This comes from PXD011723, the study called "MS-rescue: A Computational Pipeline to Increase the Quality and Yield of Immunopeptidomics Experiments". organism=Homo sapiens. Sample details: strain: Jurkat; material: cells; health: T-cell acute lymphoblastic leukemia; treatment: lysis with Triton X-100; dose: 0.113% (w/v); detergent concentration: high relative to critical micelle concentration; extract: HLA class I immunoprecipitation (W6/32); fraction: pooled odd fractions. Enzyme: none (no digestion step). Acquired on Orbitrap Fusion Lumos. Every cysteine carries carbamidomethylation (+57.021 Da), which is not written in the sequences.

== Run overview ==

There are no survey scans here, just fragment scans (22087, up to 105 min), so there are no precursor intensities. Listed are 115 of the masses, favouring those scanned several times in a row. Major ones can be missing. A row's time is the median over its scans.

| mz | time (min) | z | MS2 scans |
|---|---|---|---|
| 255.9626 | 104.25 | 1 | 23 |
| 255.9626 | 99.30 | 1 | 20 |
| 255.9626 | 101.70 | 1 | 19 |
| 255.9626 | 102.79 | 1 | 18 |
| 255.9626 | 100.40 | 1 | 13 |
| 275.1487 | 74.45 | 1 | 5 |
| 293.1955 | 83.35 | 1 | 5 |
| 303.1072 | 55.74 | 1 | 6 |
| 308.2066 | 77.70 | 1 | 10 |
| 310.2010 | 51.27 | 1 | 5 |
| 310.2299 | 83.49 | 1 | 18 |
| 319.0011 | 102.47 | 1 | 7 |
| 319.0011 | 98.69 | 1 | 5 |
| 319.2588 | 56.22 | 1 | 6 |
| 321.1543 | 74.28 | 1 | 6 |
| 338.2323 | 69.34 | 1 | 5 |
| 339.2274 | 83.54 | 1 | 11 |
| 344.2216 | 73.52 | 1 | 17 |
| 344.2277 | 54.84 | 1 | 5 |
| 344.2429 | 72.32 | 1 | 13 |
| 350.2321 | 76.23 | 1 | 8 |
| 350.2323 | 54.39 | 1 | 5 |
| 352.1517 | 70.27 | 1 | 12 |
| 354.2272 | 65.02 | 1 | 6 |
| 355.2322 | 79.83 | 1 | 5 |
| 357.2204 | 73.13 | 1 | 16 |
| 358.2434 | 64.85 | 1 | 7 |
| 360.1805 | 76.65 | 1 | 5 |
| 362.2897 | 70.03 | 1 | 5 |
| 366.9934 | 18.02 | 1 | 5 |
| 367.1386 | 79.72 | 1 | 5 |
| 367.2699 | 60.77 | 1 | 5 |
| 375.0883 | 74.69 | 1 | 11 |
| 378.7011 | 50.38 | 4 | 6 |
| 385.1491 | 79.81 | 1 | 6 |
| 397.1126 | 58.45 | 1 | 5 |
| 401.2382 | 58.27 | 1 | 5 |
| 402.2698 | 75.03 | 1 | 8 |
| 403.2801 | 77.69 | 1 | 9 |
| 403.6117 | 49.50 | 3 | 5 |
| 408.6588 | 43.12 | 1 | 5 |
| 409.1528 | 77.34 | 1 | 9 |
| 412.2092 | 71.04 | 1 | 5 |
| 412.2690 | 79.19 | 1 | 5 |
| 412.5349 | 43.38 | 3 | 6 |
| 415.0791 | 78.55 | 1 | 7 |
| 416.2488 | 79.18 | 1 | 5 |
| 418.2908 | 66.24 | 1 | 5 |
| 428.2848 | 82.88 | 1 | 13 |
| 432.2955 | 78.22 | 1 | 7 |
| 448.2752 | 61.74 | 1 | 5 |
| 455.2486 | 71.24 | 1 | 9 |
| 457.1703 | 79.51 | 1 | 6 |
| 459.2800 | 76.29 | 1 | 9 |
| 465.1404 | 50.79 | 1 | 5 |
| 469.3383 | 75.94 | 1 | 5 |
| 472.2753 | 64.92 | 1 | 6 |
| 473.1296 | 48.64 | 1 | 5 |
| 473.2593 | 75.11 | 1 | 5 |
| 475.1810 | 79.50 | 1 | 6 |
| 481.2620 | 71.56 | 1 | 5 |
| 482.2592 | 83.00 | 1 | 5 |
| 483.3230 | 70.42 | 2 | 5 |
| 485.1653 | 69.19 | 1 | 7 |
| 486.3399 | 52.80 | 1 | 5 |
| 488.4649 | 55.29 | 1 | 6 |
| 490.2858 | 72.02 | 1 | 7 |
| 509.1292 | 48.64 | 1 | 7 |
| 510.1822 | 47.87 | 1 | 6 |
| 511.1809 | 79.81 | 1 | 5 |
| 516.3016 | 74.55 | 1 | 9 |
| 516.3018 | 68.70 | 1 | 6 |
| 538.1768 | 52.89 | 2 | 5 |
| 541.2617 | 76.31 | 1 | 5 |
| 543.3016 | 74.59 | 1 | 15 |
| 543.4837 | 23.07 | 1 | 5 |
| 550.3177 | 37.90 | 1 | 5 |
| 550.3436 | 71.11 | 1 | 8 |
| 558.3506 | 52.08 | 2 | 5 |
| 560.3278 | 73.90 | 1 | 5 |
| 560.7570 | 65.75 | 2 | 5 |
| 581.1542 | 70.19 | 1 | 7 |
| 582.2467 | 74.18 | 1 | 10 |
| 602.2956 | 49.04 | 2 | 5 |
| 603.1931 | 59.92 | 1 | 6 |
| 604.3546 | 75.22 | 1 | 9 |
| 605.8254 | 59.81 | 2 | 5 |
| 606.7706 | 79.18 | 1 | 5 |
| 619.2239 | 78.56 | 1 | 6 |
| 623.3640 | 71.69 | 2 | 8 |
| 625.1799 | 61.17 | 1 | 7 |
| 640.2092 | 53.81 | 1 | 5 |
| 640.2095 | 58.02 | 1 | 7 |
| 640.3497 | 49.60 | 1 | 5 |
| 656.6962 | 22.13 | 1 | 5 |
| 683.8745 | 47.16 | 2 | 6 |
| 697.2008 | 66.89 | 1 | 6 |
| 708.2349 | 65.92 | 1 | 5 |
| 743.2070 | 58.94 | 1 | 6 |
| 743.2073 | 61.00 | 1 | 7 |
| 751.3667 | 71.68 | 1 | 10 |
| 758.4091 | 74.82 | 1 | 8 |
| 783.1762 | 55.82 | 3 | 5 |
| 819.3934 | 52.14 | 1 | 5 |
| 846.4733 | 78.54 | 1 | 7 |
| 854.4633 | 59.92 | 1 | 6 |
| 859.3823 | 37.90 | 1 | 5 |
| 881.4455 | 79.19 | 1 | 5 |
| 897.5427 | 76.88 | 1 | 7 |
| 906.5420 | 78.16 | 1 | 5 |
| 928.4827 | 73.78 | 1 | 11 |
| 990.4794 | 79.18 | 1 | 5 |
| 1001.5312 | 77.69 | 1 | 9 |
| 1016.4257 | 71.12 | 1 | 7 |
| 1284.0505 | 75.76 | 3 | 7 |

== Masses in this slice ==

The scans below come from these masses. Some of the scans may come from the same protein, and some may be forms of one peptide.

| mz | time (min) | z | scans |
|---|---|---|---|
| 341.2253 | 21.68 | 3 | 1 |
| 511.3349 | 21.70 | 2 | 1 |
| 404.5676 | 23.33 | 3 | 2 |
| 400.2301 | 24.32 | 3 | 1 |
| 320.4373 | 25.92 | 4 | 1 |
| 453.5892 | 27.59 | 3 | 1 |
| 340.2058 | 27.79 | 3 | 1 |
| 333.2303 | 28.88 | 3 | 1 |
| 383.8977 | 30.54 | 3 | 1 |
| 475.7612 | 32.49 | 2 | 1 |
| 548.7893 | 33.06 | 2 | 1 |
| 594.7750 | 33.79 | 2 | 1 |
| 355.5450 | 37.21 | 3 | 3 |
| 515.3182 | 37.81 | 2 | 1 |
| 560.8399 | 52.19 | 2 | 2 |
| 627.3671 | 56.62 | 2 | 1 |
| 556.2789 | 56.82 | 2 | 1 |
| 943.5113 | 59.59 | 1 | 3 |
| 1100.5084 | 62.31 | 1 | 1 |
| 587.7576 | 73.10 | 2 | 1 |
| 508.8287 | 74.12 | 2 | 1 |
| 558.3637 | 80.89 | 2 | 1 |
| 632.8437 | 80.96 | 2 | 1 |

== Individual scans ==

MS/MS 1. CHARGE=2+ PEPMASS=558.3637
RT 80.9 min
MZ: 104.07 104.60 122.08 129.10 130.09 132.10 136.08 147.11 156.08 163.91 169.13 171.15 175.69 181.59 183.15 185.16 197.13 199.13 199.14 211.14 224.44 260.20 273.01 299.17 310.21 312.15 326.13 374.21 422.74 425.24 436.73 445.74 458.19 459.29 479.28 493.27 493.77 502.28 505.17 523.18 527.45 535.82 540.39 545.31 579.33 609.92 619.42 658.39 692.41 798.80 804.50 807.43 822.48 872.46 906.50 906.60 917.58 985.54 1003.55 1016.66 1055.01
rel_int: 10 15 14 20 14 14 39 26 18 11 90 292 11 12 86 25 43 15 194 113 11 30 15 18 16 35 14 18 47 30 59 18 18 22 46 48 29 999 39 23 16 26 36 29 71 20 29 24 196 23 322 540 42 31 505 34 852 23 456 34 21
Ranked matches:
  VVLGQFLVLK 95%
From: Barrier-to-autointegration factor (BANF1, O75531)
Marked peaks: 129.10 y(1)-H2O; 130.09 y(1)-NH3; 147.11 y(1); 171.15 a(2); 199.14 b(2); 260.20 y(2); 299.17 internal-LGQ; 310.21 y(5)^2; 459.29 y(8)^2; 619.42 y(5); 804.50 y(7); 917.58 y(8); 1016.66 y(9)
Likely interfering peptide: LPVDIRQYL/2 at m/z 558.82, with 132.10 y(1); 211.14 b(2); 425.24 b(4); 579.33 y(4); 692.41 y(5); 807.43 y(6); 822.48 b(7); 906.50 y(7); 985.54 b(8); 1003.55 y(8)

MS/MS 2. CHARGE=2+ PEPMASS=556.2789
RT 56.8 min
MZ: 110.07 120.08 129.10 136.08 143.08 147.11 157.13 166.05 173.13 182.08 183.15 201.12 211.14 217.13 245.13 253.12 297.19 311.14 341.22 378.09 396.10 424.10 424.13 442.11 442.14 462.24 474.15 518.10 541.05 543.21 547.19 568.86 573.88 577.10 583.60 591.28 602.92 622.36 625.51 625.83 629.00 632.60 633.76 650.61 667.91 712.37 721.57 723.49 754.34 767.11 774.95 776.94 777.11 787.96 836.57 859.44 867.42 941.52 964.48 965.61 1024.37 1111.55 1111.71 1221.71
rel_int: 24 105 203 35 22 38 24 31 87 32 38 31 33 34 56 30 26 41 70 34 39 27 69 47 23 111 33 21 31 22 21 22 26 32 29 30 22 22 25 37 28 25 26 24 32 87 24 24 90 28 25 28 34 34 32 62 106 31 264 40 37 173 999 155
Ranked matches:
  FPLYEPAKM[Oxidation] 99%
From: Proliferation marker protein Ki-67 (MKI67, P46013)
Marked peaks: 120.08 imm F; 136.08 imm Y; 166.05 y(1); 217.13 a(2); 245.13 b(2); 297.19 internal-PAK; 462.24 y(4); 591.28 y(5); 754.34 y(6); 867.42 y(7); 964.48 y(8); 1111.55 parent

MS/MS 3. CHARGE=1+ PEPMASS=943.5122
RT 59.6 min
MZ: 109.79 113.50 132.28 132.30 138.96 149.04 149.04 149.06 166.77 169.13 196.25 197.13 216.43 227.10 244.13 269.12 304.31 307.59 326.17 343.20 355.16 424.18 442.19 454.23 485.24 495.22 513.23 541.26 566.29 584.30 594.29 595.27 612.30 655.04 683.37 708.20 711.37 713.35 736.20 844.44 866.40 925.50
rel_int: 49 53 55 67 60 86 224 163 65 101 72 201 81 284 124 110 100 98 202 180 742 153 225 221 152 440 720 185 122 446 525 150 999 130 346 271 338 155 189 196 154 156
Ranked matches:
  VPEQSAVTL 99%
From: Stomatin-like protein 2, mitochondrial (STOML2, Q9UJZ1)
Marked peaks: 169.13 a(2); 197.13 b(2); 326.17 b(3); 355.16 internal-PEQ; 442.19 internal-PEQS; 454.23 b(4); 513.23 internal-PEQSA; 541.26 b(5); 584.30 a(6); 594.29 b(6)-H2O; 595.27 b(6)-NH3; 612.30 b(6); 683.37 a(7); 711.37 b(7); 844.44 y(8); 925.50 parent-H2O

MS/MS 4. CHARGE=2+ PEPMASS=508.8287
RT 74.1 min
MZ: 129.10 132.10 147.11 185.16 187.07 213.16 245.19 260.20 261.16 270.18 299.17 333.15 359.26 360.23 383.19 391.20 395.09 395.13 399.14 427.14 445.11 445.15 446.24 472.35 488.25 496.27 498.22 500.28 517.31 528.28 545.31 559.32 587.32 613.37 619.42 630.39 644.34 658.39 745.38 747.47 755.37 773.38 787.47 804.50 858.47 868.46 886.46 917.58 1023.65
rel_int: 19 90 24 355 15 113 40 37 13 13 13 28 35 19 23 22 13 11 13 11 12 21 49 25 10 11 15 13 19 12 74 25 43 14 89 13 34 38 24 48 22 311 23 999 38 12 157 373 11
Relative to scan 1, this peptide measures about 99.07 Da lighter. The peaks in common include that scan's y(1), y(2), y(5), y(7) and y(8).
Ranked matches:
  VLGQFLVLK 99%
From: Barrier-to-autointegration factor (BANF1, O75531)
Marked peaks: 129.10 y(1)-H2O; 147.11 y(1); 185.16 a(2); 213.16 b(2); 260.20 y(2); 261.16 internal-FL; 270.18 b(3); 299.17 internal-LGQ; 333.15 internal-GQF; 359.26 y(3); 360.23 internal-FLV; 446.24 internal-LGQF; 472.35 y(4); 517.31 a(5); 528.28 b(5)-NH3; 545.31 b(5); 619.42 y(5); 630.39 a(6); 658.39 b(6); 747.47 y(6); 787.47 y(7)-NH3; 804.50 y(7); 917.58 y(8)

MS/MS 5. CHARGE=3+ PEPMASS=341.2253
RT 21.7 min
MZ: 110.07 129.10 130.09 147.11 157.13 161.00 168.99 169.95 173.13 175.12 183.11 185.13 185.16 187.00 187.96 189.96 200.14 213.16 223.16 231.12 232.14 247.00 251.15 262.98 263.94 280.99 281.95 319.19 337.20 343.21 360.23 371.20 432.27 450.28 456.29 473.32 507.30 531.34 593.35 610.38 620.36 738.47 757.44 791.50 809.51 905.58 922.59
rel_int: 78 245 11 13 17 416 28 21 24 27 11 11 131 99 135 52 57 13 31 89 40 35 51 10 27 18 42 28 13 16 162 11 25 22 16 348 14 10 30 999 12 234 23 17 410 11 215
Ranked matches:
  VIAKHLKGR 99%
From: Transcriptional activator Myb (MYB, P10242)
Marked peaks: 110.07 imm H; 157.13 internal-IA-CO; 175.12 y(1); 185.13 internal-IA; 185.16 a(2); 200.14 internal-AK; 213.16 b(2); 223.16 internal-HL-CO; 232.14 y(2); 251.15 internal-HL; 337.20 internal-AKH; 343.21 y(3)-NH3; 360.23 y(3); 450.28 internal-IAKH; 456.29 y(4)-NH3; 473.32 y(4); 531.34 b(5)-H2O; 593.35 y(5)-NH3; 610.38 y(5); 738.47 y(6); 809.51 y(7); 922.59 y(8)

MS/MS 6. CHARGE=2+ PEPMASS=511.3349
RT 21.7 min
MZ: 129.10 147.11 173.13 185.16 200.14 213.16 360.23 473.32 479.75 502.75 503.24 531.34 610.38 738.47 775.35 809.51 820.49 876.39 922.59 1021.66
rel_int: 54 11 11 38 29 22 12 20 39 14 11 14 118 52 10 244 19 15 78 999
Same neutral mass as scan 5, at another charge and at about the same time. Recurring here: that scan's b(2), y(3), y(4), y(5), y(6), y(7) and y(8).
Ranked matches:
  VIAKHLKGR 99%
From: Transcriptional activator Myb (MYB, P10242)
Marked peaks: 185.16 a(2); 213.16 b(2); 360.23 y(3); 473.32 y(4); 531.34 b(5)-H2O; 610.38 y(5); 738.47 y(6); 809.51 y(7); 922.59 y(8); 1021.66 parent

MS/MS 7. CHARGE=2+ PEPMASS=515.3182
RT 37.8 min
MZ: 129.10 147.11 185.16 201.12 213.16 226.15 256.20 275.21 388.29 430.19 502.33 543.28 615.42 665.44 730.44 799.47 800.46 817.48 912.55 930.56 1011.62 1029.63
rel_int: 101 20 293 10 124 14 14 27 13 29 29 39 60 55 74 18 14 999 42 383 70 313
Ranked matches:
  VLSDINLKK 99%
From: Neuroepithelial cell-transforming gene 1 protein (NET1, Q7Z628)
Marked peaks: 129.10 y(1)-H2O; 147.11 y(1); 185.16 a(2); 201.12 internal-LS; 213.16 b(2); 275.21 y(2); 388.29 y(3); 430.19 internal-SDIN; 502.33 y(4); 615.42 y(5); 730.44 y(6); 799.47 y(7)-H2O; 800.46 y(7)-NH3; 817.48 y(7); 912.55 y(8)-H2O; 930.56 y(8); 1029.63 parent

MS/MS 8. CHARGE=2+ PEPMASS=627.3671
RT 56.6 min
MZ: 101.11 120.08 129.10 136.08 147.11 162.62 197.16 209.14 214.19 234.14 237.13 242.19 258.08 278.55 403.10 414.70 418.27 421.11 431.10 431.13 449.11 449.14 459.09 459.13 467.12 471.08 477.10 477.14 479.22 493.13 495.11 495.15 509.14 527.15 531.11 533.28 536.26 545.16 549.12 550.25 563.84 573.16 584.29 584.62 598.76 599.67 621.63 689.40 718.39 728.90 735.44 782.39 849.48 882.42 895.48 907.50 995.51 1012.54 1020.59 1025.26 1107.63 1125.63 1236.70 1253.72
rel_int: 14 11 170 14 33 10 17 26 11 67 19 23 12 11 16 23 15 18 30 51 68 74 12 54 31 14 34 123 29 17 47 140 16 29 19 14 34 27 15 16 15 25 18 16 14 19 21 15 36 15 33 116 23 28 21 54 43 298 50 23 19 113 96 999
Ranked matches:
  KIYNGLFAISK 99%
From: Kinesin-like protein KIF14 (KIF14, Q15058)
Marked peaks: 101.11 a(1); 120.08 imm F; 129.10 y(1)-H2O; 136.08 imm Y; 147.11 y(1); 214.19 a(2); 234.14 y(2); 242.19 b(2); 418.27 y(4); 689.40 b(6); 735.44 y(7); 849.48 y(8); 907.50 b(8); 995.51 y(9)-NH3; 1012.54 y(9); 1020.59 b(9); 1107.63 b(10); 1125.63 y(10); 1253.72 parent

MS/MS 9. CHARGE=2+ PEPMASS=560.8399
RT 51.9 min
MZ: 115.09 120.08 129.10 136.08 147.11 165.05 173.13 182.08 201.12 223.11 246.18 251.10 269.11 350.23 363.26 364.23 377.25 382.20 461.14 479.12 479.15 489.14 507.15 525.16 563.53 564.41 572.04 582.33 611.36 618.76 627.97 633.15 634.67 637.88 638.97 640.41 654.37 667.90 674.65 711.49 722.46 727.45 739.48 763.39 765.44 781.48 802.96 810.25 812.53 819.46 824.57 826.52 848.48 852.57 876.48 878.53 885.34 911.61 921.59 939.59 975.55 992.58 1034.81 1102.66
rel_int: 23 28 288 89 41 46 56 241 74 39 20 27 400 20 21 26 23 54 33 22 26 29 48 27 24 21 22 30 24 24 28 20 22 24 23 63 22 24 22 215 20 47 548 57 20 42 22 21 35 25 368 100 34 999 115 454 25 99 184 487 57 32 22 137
Ranked matches:
  KIREIVLSY 99%
From: CCR4-NOT transcription complex subunit 8 (CNOT8, Q9UFF9)
Marked peaks: 136.08 imm Y; 173.13 internal-LS-CO; 182.08 y(1); 201.12 internal-LS; 251.10 y(2)-H2O; 269.11 y(2); 382.20 y(3); 640.41 b(5); 711.49 a(6); 722.46 b(6)-NH3; 739.48 b(6); 824.57 a(7); 852.57 b(7); 911.61 a(8); 921.59 b(8)-H2O; 939.59 b(8); 975.55 y(8)-NH3; 992.58 y(8)

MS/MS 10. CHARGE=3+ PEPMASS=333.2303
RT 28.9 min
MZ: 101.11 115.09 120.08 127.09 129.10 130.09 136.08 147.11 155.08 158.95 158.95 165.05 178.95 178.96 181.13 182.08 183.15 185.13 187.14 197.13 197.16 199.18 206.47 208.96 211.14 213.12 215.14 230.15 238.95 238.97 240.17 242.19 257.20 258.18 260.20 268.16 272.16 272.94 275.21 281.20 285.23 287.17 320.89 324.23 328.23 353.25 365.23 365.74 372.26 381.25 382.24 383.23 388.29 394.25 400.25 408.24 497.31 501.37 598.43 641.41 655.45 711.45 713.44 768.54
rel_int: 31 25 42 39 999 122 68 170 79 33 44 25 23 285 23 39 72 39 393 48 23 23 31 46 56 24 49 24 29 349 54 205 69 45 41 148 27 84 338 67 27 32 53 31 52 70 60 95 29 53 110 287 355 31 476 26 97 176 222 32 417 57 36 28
Ranked matches:
  KTLGPILKK 99%
From: Interferon-related developmental regulator 1 (IFRD1, O00458)
Marked peaks: 101.11 a(1); 127.09 internal-GP-CO; 129.10 y(1)-H2O; 130.09 y(1)-NH3; 147.11 y(1); 155.08 internal-GP; 183.15 internal-PI-CO; 187.14 internal-TL-CO; 197.13 internal-TL-H2O; 211.14 internal-PI; 213.12 b(2)-NH3; 215.14 internal-TL; 230.15 b(2); 242.19 internal-LK; 257.20 y(2)-H2O; 258.18 y(2)-NH3; 268.16 internal-LGP; 272.16 internal-TLG; 275.21 y(2); 324.23 internal-PIL; 328.23 y(6)^2; 372.26 a(4); 381.25 internal-LGPI; 382.24 b(4)-H2O; 383.23 b(4)-NH3; 388.29 y(3); 400.25 b(4); 497.31 b(5); 501.37 y(4); 598.43 y(5); 655.45 y(6); 768.54 y(7)

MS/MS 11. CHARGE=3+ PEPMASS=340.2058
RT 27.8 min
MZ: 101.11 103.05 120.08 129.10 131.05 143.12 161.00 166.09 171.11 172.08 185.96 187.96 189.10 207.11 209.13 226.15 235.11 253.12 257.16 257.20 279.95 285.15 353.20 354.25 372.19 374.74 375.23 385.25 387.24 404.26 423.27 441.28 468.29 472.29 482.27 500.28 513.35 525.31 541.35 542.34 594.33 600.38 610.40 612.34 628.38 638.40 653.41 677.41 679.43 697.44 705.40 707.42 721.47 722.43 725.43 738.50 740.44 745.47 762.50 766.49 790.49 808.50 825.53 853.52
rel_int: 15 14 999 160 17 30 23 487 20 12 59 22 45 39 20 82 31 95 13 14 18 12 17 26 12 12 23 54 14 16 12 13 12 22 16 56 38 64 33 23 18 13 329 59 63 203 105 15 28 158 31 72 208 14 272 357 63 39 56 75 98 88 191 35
Ranked matches:
  KPKKGGGISF 98%
From: Developmentally-regulated GTP-binding protein 2 (DRG2, P55039)
Marked peaks: 101.11 a(1); 120.08 imm F; 166.09 y(1); 209.13 b(2)-NH3; 226.15 b(2); 235.11 y(2)-H2O; 253.12 y(2); 285.15 internal-GGGI; 354.25 b(3); 374.74 b(8)-H2O^2; 375.23 b(8)-NH3^2; 468.29 internal-PKKGG; 525.31 internal-PKKGGG; 653.41 b(7); 738.50 a(8); 766.49 b(8); 825.53 a(9); 853.52 b(9)

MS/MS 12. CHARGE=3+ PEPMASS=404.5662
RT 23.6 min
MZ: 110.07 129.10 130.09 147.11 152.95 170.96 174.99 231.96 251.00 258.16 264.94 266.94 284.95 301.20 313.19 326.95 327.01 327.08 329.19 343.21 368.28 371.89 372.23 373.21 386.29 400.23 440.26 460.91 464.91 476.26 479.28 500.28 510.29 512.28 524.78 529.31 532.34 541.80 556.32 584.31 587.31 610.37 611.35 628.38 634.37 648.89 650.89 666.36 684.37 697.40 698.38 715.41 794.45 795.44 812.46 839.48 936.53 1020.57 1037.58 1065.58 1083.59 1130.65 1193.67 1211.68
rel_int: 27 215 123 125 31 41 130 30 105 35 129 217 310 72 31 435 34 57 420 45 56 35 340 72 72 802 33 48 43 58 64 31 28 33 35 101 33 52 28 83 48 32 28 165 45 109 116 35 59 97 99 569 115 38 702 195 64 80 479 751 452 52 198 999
Ranked matches:
  RTAAPSVRPEK 99%
From: Ribosome biogenesis protein BOP1 (BOP1, Q14137)
Marked peaks: 129.10 y(1)-H2O; 130.09 y(1)-NH3; 147.11 y(1); 258.16 b(2); 301.20 a(3); 329.19 b(3); 343.21 internal-SVR; 372.23 a(4); 373.21 y(3); 400.23 b(4); 440.26 internal-PSVR; 512.28 y(4)-NH3; 524.78 b(10)-NH3^2; 529.31 y(4); 556.32 a(6); 584.31 b(6); 610.37 y(5)-H2O; 611.35 y(5)-NH3; 628.38 y(5); 666.36 b(7)-NH3; 697.40 y(6)-H2O; 698.38 y(6)-NH3; 715.41 y(6); 794.45 y(7)-H2O; 795.44 y(7)-NH3; 812.46 y(7); 839.48 b(8); 936.53 b(9); 1037.58 a(10); 1065.58 b(10); 1211.68 parent

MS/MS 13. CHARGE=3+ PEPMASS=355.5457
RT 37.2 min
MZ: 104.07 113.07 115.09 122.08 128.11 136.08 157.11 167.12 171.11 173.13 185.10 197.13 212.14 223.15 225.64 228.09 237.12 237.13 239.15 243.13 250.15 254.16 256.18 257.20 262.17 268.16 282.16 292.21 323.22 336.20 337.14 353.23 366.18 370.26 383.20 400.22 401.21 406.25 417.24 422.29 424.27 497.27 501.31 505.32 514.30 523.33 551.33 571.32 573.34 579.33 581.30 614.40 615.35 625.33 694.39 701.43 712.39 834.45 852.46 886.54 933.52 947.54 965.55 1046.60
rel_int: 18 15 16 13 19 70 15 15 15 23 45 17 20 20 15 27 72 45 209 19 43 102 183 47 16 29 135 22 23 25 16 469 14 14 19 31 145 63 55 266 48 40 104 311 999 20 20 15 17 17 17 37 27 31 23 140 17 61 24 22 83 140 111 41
Ranked matches:
  VRPPTPREL 99%
From: Kinesin-like protein KIF18B (KIF18B, Q86Y91)
Marked peaks: 225.64 b(4)^2; 239.15 b(2)-NH3; 243.13 y(2)-H2O; 254.16 internal-RP; 256.18 b(2); 336.20 b(3)-NH3; 353.23 b(3); 383.20 internal-PRE; 400.22 y(3)-NH3; 417.24 y(3); 497.27 y(4)-NH3; 514.30 y(4); 523.33 a(5); 551.33 b(5); 581.30 internal-PTPRE; 615.35 y(5); 694.39 y(6)-H2O; 712.39 y(6); 933.52 b(8); 947.54 y(8)-H2O; 965.55 y(8)

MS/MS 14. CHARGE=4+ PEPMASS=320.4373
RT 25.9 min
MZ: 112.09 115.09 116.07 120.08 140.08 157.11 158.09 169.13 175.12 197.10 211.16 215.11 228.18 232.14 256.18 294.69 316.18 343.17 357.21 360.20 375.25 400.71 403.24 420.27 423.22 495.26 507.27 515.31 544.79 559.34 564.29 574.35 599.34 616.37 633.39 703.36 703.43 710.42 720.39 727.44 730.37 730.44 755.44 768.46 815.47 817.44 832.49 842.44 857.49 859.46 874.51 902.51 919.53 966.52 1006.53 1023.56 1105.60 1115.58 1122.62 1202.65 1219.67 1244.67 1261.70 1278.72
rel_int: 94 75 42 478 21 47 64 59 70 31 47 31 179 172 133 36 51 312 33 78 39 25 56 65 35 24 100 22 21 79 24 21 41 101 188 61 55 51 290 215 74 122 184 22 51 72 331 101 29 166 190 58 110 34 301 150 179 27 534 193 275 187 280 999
Ranked matches:
  RVFRGRFQGR 99%
From: EKC/KEOPS complex subunit TP53RK (TP53RK, Q96S44)
Marked peaks: 112.09 imm R-NH3; 120.08 b(2)-NH3^2; 157.11 y(1)-H2O; 158.09 y(1)-NH3; 175.12 y(1); 215.11 y(2)-NH3; 228.18 a(2); 232.14 y(2); 256.18 b(2); 316.18 parent-NH3^4; 343.17 y(3)-NH3; 360.20 y(3); 375.25 a(3); 403.24 b(3); 507.27 y(4); 559.34 b(4); 599.34 b(5)-NH3; 616.37 b(5); 703.36 y(6)-NH3; 720.39 y(6); 755.44 b(6)-NH3; 859.46 y(7)-NH3; 902.51 b(7)-NH3; 919.53 b(7); 1006.53 y(8)-NH3; 1023.56 y(8); 1105.60 y(9)-NH3; 1122.62 y(9); 1278.72 parent

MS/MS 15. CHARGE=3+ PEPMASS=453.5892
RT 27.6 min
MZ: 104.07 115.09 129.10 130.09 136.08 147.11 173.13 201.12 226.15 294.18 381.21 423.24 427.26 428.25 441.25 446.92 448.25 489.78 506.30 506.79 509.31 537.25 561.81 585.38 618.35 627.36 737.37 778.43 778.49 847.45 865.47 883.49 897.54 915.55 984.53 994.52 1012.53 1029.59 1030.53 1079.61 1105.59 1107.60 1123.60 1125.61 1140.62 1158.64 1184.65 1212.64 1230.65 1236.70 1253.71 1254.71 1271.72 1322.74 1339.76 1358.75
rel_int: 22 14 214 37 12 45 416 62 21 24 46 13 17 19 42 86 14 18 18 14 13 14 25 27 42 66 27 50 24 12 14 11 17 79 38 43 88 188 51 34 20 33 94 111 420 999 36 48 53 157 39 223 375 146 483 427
Ranked matches:
  SLENHRIKSFK 99%
From: Importin subunit alpha-4 (KPNA3, O00505)
Marked peaks: 129.10 y(1)-H2O; 130.09 y(1)-NH3; 147.11 y(1); 173.13 a(2); 201.12 b(2); 294.18 y(2); 381.21 y(3); 489.78 b(8)^2; 506.30 y(8)-H2O^2; 506.79 y(8)-NH3^2; 509.31 y(4); 537.25 internal-ENHR; 627.36 y(10)-H2O^2; 737.37 b(6); 778.49 y(6); 897.54 y(7)-H2O; 915.55 y(7); 1029.59 y(8); 1140.62 y(9)-H2O; 1158.64 y(9); 1184.65 a(10); 1212.64 b(10); 1253.71 y(10)-H2O; 1271.72 y(10); 1358.75 parent

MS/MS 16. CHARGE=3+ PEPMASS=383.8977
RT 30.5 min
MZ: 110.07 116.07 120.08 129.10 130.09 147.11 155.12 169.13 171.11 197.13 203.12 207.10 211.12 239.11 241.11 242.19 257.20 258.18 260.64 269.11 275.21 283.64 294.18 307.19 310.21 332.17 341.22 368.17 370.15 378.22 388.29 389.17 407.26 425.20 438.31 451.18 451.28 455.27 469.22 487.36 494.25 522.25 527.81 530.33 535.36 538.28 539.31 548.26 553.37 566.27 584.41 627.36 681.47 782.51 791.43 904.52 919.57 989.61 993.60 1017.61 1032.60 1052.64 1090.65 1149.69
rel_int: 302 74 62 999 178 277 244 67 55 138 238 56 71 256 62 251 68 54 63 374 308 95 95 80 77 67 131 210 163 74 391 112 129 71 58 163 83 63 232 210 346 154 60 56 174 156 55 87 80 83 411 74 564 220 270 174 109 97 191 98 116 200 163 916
Ranked matches:
  VMHTPPVLKK 99%
From: Proliferation marker protein Ki-67 (MKI67, P46013)
Marked peaks: 110.07 imm H; 129.10 y(1)-H2O; 130.09 y(1)-NH3; 147.11 y(1); 203.12 a(2); 257.20 y(2)-H2O; 258.18 y(2)-NH3; 275.21 y(2); 283.64 b(5)^2; 294.18 internal-PPV; 307.19 y(8)^3; 310.21 internal-PVL; 332.17 b(6)^2; 368.17 b(3); 370.15 internal-MHT; 378.22 parent-NH3^3; 388.29 y(3); 407.26 internal-PPVL; 438.31 internal-PVLK; 451.28 y(8)-H2O^2; 469.22 b(4); 487.36 y(4); 535.36 internal-PPVLK; 538.28 a(5); 548.26 b(5)-H2O; 566.27 b(5); 584.41 y(5); 681.47 y(6); 782.51 y(7); 919.57 y(8); 1032.60 y(9)-H2O

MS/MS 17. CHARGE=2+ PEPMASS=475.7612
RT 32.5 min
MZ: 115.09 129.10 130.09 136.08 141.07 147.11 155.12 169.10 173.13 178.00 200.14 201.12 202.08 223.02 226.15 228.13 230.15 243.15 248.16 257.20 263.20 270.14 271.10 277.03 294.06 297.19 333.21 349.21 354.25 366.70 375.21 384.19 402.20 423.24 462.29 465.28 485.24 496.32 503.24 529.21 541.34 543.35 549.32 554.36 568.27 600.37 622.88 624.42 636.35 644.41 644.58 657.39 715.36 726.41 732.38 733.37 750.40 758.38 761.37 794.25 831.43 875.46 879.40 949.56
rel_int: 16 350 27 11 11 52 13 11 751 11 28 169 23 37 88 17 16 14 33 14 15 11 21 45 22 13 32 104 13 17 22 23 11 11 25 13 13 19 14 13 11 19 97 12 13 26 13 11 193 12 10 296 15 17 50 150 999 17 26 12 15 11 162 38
Ranked matches:
  LSNSTKTSL 99%
From: DnaJ homolog subfamily C member 16 (DNAJC16, Q9Y2G8)
Marked peaks: 173.13 a(2); 201.12 b(2); 202.08 internal-SN; 230.15 internal-TK; 366.70 b(7)^2; 384.19 b(4)-H2O; 402.20 b(4); 485.24 b(5)-H2O; 503.24 b(5); 549.32 y(5); 636.35 y(6); 715.36 b(7)-NH3; 732.38 b(7); 733.37 y(7)-NH3; 750.40 y(7)

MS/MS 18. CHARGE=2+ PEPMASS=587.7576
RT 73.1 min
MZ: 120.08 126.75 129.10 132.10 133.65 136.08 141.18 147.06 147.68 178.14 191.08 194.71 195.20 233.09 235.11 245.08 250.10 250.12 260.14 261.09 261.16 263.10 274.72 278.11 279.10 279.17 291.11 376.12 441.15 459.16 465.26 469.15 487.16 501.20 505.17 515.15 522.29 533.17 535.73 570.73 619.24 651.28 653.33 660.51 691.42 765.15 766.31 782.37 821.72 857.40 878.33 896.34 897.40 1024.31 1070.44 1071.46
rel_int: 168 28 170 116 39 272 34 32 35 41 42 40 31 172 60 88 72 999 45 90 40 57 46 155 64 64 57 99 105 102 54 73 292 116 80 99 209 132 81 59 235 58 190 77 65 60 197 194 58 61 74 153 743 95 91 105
Ranked matches:
  NYDEMKDFI 75%
  NYDEMKDFL 20%
I/L variants: identical fragment masses.
From: AF4/FMR2 family member 4 (AFF4, Q9UHB7) (or a close relative)
Marked peaks (best match): 120.08 imm F; 132.10 y(1); 136.08 imm Y; 235.11 internal-DF-CO; 245.08 internal-DE; 250.12 a(2); 260.14 internal-MK; 261.09 b(2)-NH3; 261.16 y(2)-H2O; 263.10 internal-DF; 278.11 b(2); 279.10 internal-YD; 279.17 y(2); 376.12 b(3)-NH3; 522.29 y(4); 653.33 y(5); 782.37 y(6); 878.33 b(7)-H2O; 896.34 b(7); 897.40 y(7)

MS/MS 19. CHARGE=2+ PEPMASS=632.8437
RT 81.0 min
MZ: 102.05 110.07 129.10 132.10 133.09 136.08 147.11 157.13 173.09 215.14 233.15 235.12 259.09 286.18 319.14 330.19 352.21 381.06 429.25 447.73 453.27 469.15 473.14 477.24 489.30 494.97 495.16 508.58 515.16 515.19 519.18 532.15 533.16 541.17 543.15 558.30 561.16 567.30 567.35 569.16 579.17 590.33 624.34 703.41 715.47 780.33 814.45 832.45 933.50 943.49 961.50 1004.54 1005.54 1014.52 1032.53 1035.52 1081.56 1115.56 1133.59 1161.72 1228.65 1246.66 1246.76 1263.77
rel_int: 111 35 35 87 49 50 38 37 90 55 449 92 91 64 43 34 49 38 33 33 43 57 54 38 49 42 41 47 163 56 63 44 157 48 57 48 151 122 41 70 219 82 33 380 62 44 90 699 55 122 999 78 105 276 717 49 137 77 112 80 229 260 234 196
Ranked matches:
  HPLELLEEATL 99%
From: Microtubule-actin cross-linking factor 1, isoforms 1/2/3/4/5 (MACF1, Q9UPN3)
Marked peaks: 102.05 imm E; 110.07 imm H; 132.10 y(1); 173.09 internal-AT; 215.14 y(2)-H2O; 233.15 y(2); 235.12 b(2); 259.09 internal-EE; 286.18 y(3)-H2O; 330.19 b(3)-H2O; 352.21 b(6)^2; 453.27 internal-PLEL; 477.24 b(4); 567.30 b(10)^2; 590.33 b(5); 703.41 b(6); 814.45 b(7)-H2O; 832.45 b(7); 933.50 a(8); 943.49 b(8)-H2O; 961.50 b(8); 1004.54 a(9); 1014.52 b(9)-H2O; 1032.53 b(9); 1115.56 b(10)-H2O; 1133.59 b(10)

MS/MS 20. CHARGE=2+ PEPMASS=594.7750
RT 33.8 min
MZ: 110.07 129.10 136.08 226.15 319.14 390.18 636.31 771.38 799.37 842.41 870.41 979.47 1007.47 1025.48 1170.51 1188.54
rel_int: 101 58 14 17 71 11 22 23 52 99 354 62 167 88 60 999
Ranked matches:
  RTYASGYAHY 90%
From: Zinc finger protein 330 (ZNF330, Q9Y3S2)
Marked peaks: 110.07 imm H; 136.08 imm Y; 319.14 y(2); 390.18 y(3); 636.31 b(6); 771.38 a(7); 799.37 b(7); 842.41 a(8); 870.41 b(8); 979.47 a(9); 1007.47 b(9); 1188.54 parent

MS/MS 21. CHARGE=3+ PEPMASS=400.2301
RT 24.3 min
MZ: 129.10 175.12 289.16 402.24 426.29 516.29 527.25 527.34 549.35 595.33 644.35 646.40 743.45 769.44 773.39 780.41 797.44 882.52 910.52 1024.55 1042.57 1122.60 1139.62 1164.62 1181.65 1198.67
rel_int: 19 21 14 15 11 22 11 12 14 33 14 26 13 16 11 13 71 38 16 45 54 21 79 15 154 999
Ranked matches:
  RLREGANINR 99%
From: Kinesin-like protein KIF18B (KIF18B, Q86Y91)
Marked peaks: 175.12 y(1); 289.16 y(2); 402.24 y(3); 426.29 b(3); 516.29 y(4); 595.33 b(5)-NH3; 644.35 y(6); 769.44 a(7); 773.39 y(7); 780.41 b(7)-NH3; 797.44 b(7); 882.52 a(8); 910.52 b(8); 1042.57 y(9); 1198.67 parent

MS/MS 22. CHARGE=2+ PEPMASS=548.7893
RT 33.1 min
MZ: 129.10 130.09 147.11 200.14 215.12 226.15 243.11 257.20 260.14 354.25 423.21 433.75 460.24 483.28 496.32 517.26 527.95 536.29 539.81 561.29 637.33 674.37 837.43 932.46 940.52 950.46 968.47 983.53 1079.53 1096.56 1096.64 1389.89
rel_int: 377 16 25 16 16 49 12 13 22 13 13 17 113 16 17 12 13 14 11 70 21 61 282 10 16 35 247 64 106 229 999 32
Ranked matches:
  KMYLTPSEK 99%
From: Cytoplasmic FMR1-interacting protein 2 (CYFIP2, Q96F07)
Marked peaks: 129.10 y(1)-H2O; 130.09 y(1)-NH3; 147.11 y(1); 243.11 b(2)-NH3; 260.14 b(2); 423.21 b(3); 460.24 y(4); 536.29 b(4); 561.29 y(5); 637.33 b(5); 674.37 y(6); 837.43 y(7); 932.46 b(8)-H2O; 950.46 b(8); 968.47 y(8)

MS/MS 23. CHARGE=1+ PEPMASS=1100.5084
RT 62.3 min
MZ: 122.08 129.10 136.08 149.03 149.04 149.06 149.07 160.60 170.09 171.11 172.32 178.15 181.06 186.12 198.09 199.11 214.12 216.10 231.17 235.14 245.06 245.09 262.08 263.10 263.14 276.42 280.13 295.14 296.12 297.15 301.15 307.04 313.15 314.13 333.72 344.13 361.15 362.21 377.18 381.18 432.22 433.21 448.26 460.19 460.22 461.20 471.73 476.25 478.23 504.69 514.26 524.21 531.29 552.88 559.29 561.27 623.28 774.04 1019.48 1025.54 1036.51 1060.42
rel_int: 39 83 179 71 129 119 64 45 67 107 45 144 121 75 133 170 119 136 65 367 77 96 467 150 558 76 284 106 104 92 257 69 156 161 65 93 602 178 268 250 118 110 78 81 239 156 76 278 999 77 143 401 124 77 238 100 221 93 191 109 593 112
Ranked matches:
  VYVNM[Oxidation]PTNF 99%
From: Protein shisa-2 homolog (SHISA2, Q6UWI4)
Marked peaks: 136.08 imm Y; 235.14 a(2); 263.14 b(2); 280.13 y(2); 295.14 internal-PTN-H2O; 313.15 internal-PTN; 361.15 internal-VNM[Oxidation]; 362.21 b(3); 377.18 internal-YVN; 381.18 y(3); 448.26 a(4); 460.19 internal-NM[Oxidation]PT; 460.22 y(4)-H2O; 461.20 y(4)-NH3; 476.25 b(4); 478.23 y(4); 524.21 internal-YVNM[Oxidation]; 559.29 b(5)-CH4SO; 561.27 y(5)-CH4SO; 623.28 b(5); 1036.51 parent-CH4SO

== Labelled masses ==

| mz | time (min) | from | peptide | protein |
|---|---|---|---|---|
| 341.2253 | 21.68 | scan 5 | VIAKHLKGR | MYB |
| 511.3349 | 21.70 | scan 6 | VIAKHLKGR | MYB |
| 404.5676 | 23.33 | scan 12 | RTAAPSVRPEK | BOP1 |
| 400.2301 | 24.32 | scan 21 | RLREGANINR | KIF18B |
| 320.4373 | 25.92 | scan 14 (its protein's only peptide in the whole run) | RVFRGRFQGR | TP53RK (rests on one peptide) |
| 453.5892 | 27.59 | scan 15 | SLENHRIKSFK | KPNA3 |
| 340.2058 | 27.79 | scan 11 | KPKKGGGISF | DRG2 |
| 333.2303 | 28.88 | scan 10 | KTLGPILKK | IFRD1 |
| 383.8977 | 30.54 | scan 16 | VMHTPPVLKK | MKI67 |
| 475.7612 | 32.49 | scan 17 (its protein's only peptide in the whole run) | LSNSTKTSL | DNAJC16 (rests on one peptide) |
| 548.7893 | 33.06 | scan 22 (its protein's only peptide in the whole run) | KMYLTPSEK | CYFIP2 (rests on one peptide) |
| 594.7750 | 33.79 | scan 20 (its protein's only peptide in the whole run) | RTYASGYAHY | ZNF330 (rests on one peptide) |
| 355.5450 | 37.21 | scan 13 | VRPPTPREL | KIF18B |
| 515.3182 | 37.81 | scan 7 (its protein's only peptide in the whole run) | VLSDINLKK | NET1 (rests on one peptide) |
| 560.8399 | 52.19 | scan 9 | KIREIVLSY | CNOT8 |
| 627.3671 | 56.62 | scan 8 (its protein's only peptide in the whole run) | KIYNGLFAISK | KIF14 (rests on one peptide) |
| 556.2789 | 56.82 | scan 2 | FPLYEPAKM[Oxidation] | MKI67 |
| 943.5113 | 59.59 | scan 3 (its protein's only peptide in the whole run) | VPEQSAVTL | STOML2 (rests on one peptide) |
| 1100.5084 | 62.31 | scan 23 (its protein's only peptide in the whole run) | VYVNM[Oxidation]PTNF | SHISA2 (rests on one peptide) |
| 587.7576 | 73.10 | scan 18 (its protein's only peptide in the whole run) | NYDEMKDFI (I or L uncertain) | AFF4 (or a close relative) (rests on one peptide) |
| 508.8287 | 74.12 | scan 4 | VLGQFLVLK | BANF1 |
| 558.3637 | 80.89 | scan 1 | VVLGQFLVLK | BANF1 |
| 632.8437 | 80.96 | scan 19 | HPLELLEEATL | MACF1 |

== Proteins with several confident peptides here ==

- Scans 1 and 4: 2 peptides of Barrier-to-autointegration factor (BANF1, O75531). These scans cover residues 44-53 of its 89 residues.
- Scans 2 and 16: 2 peptides of Proliferation marker protein Ki-67 (MKI67, P46013). These scans cover residues 337-345 and 540-549 of its 3256 residues.
- Scans 13 and 21: 2 peptides of Kinesin-like protein KIF18B (KIF18B, Q86Y91). These scans cover residues 14-22 and 270-279 of its 852 residues.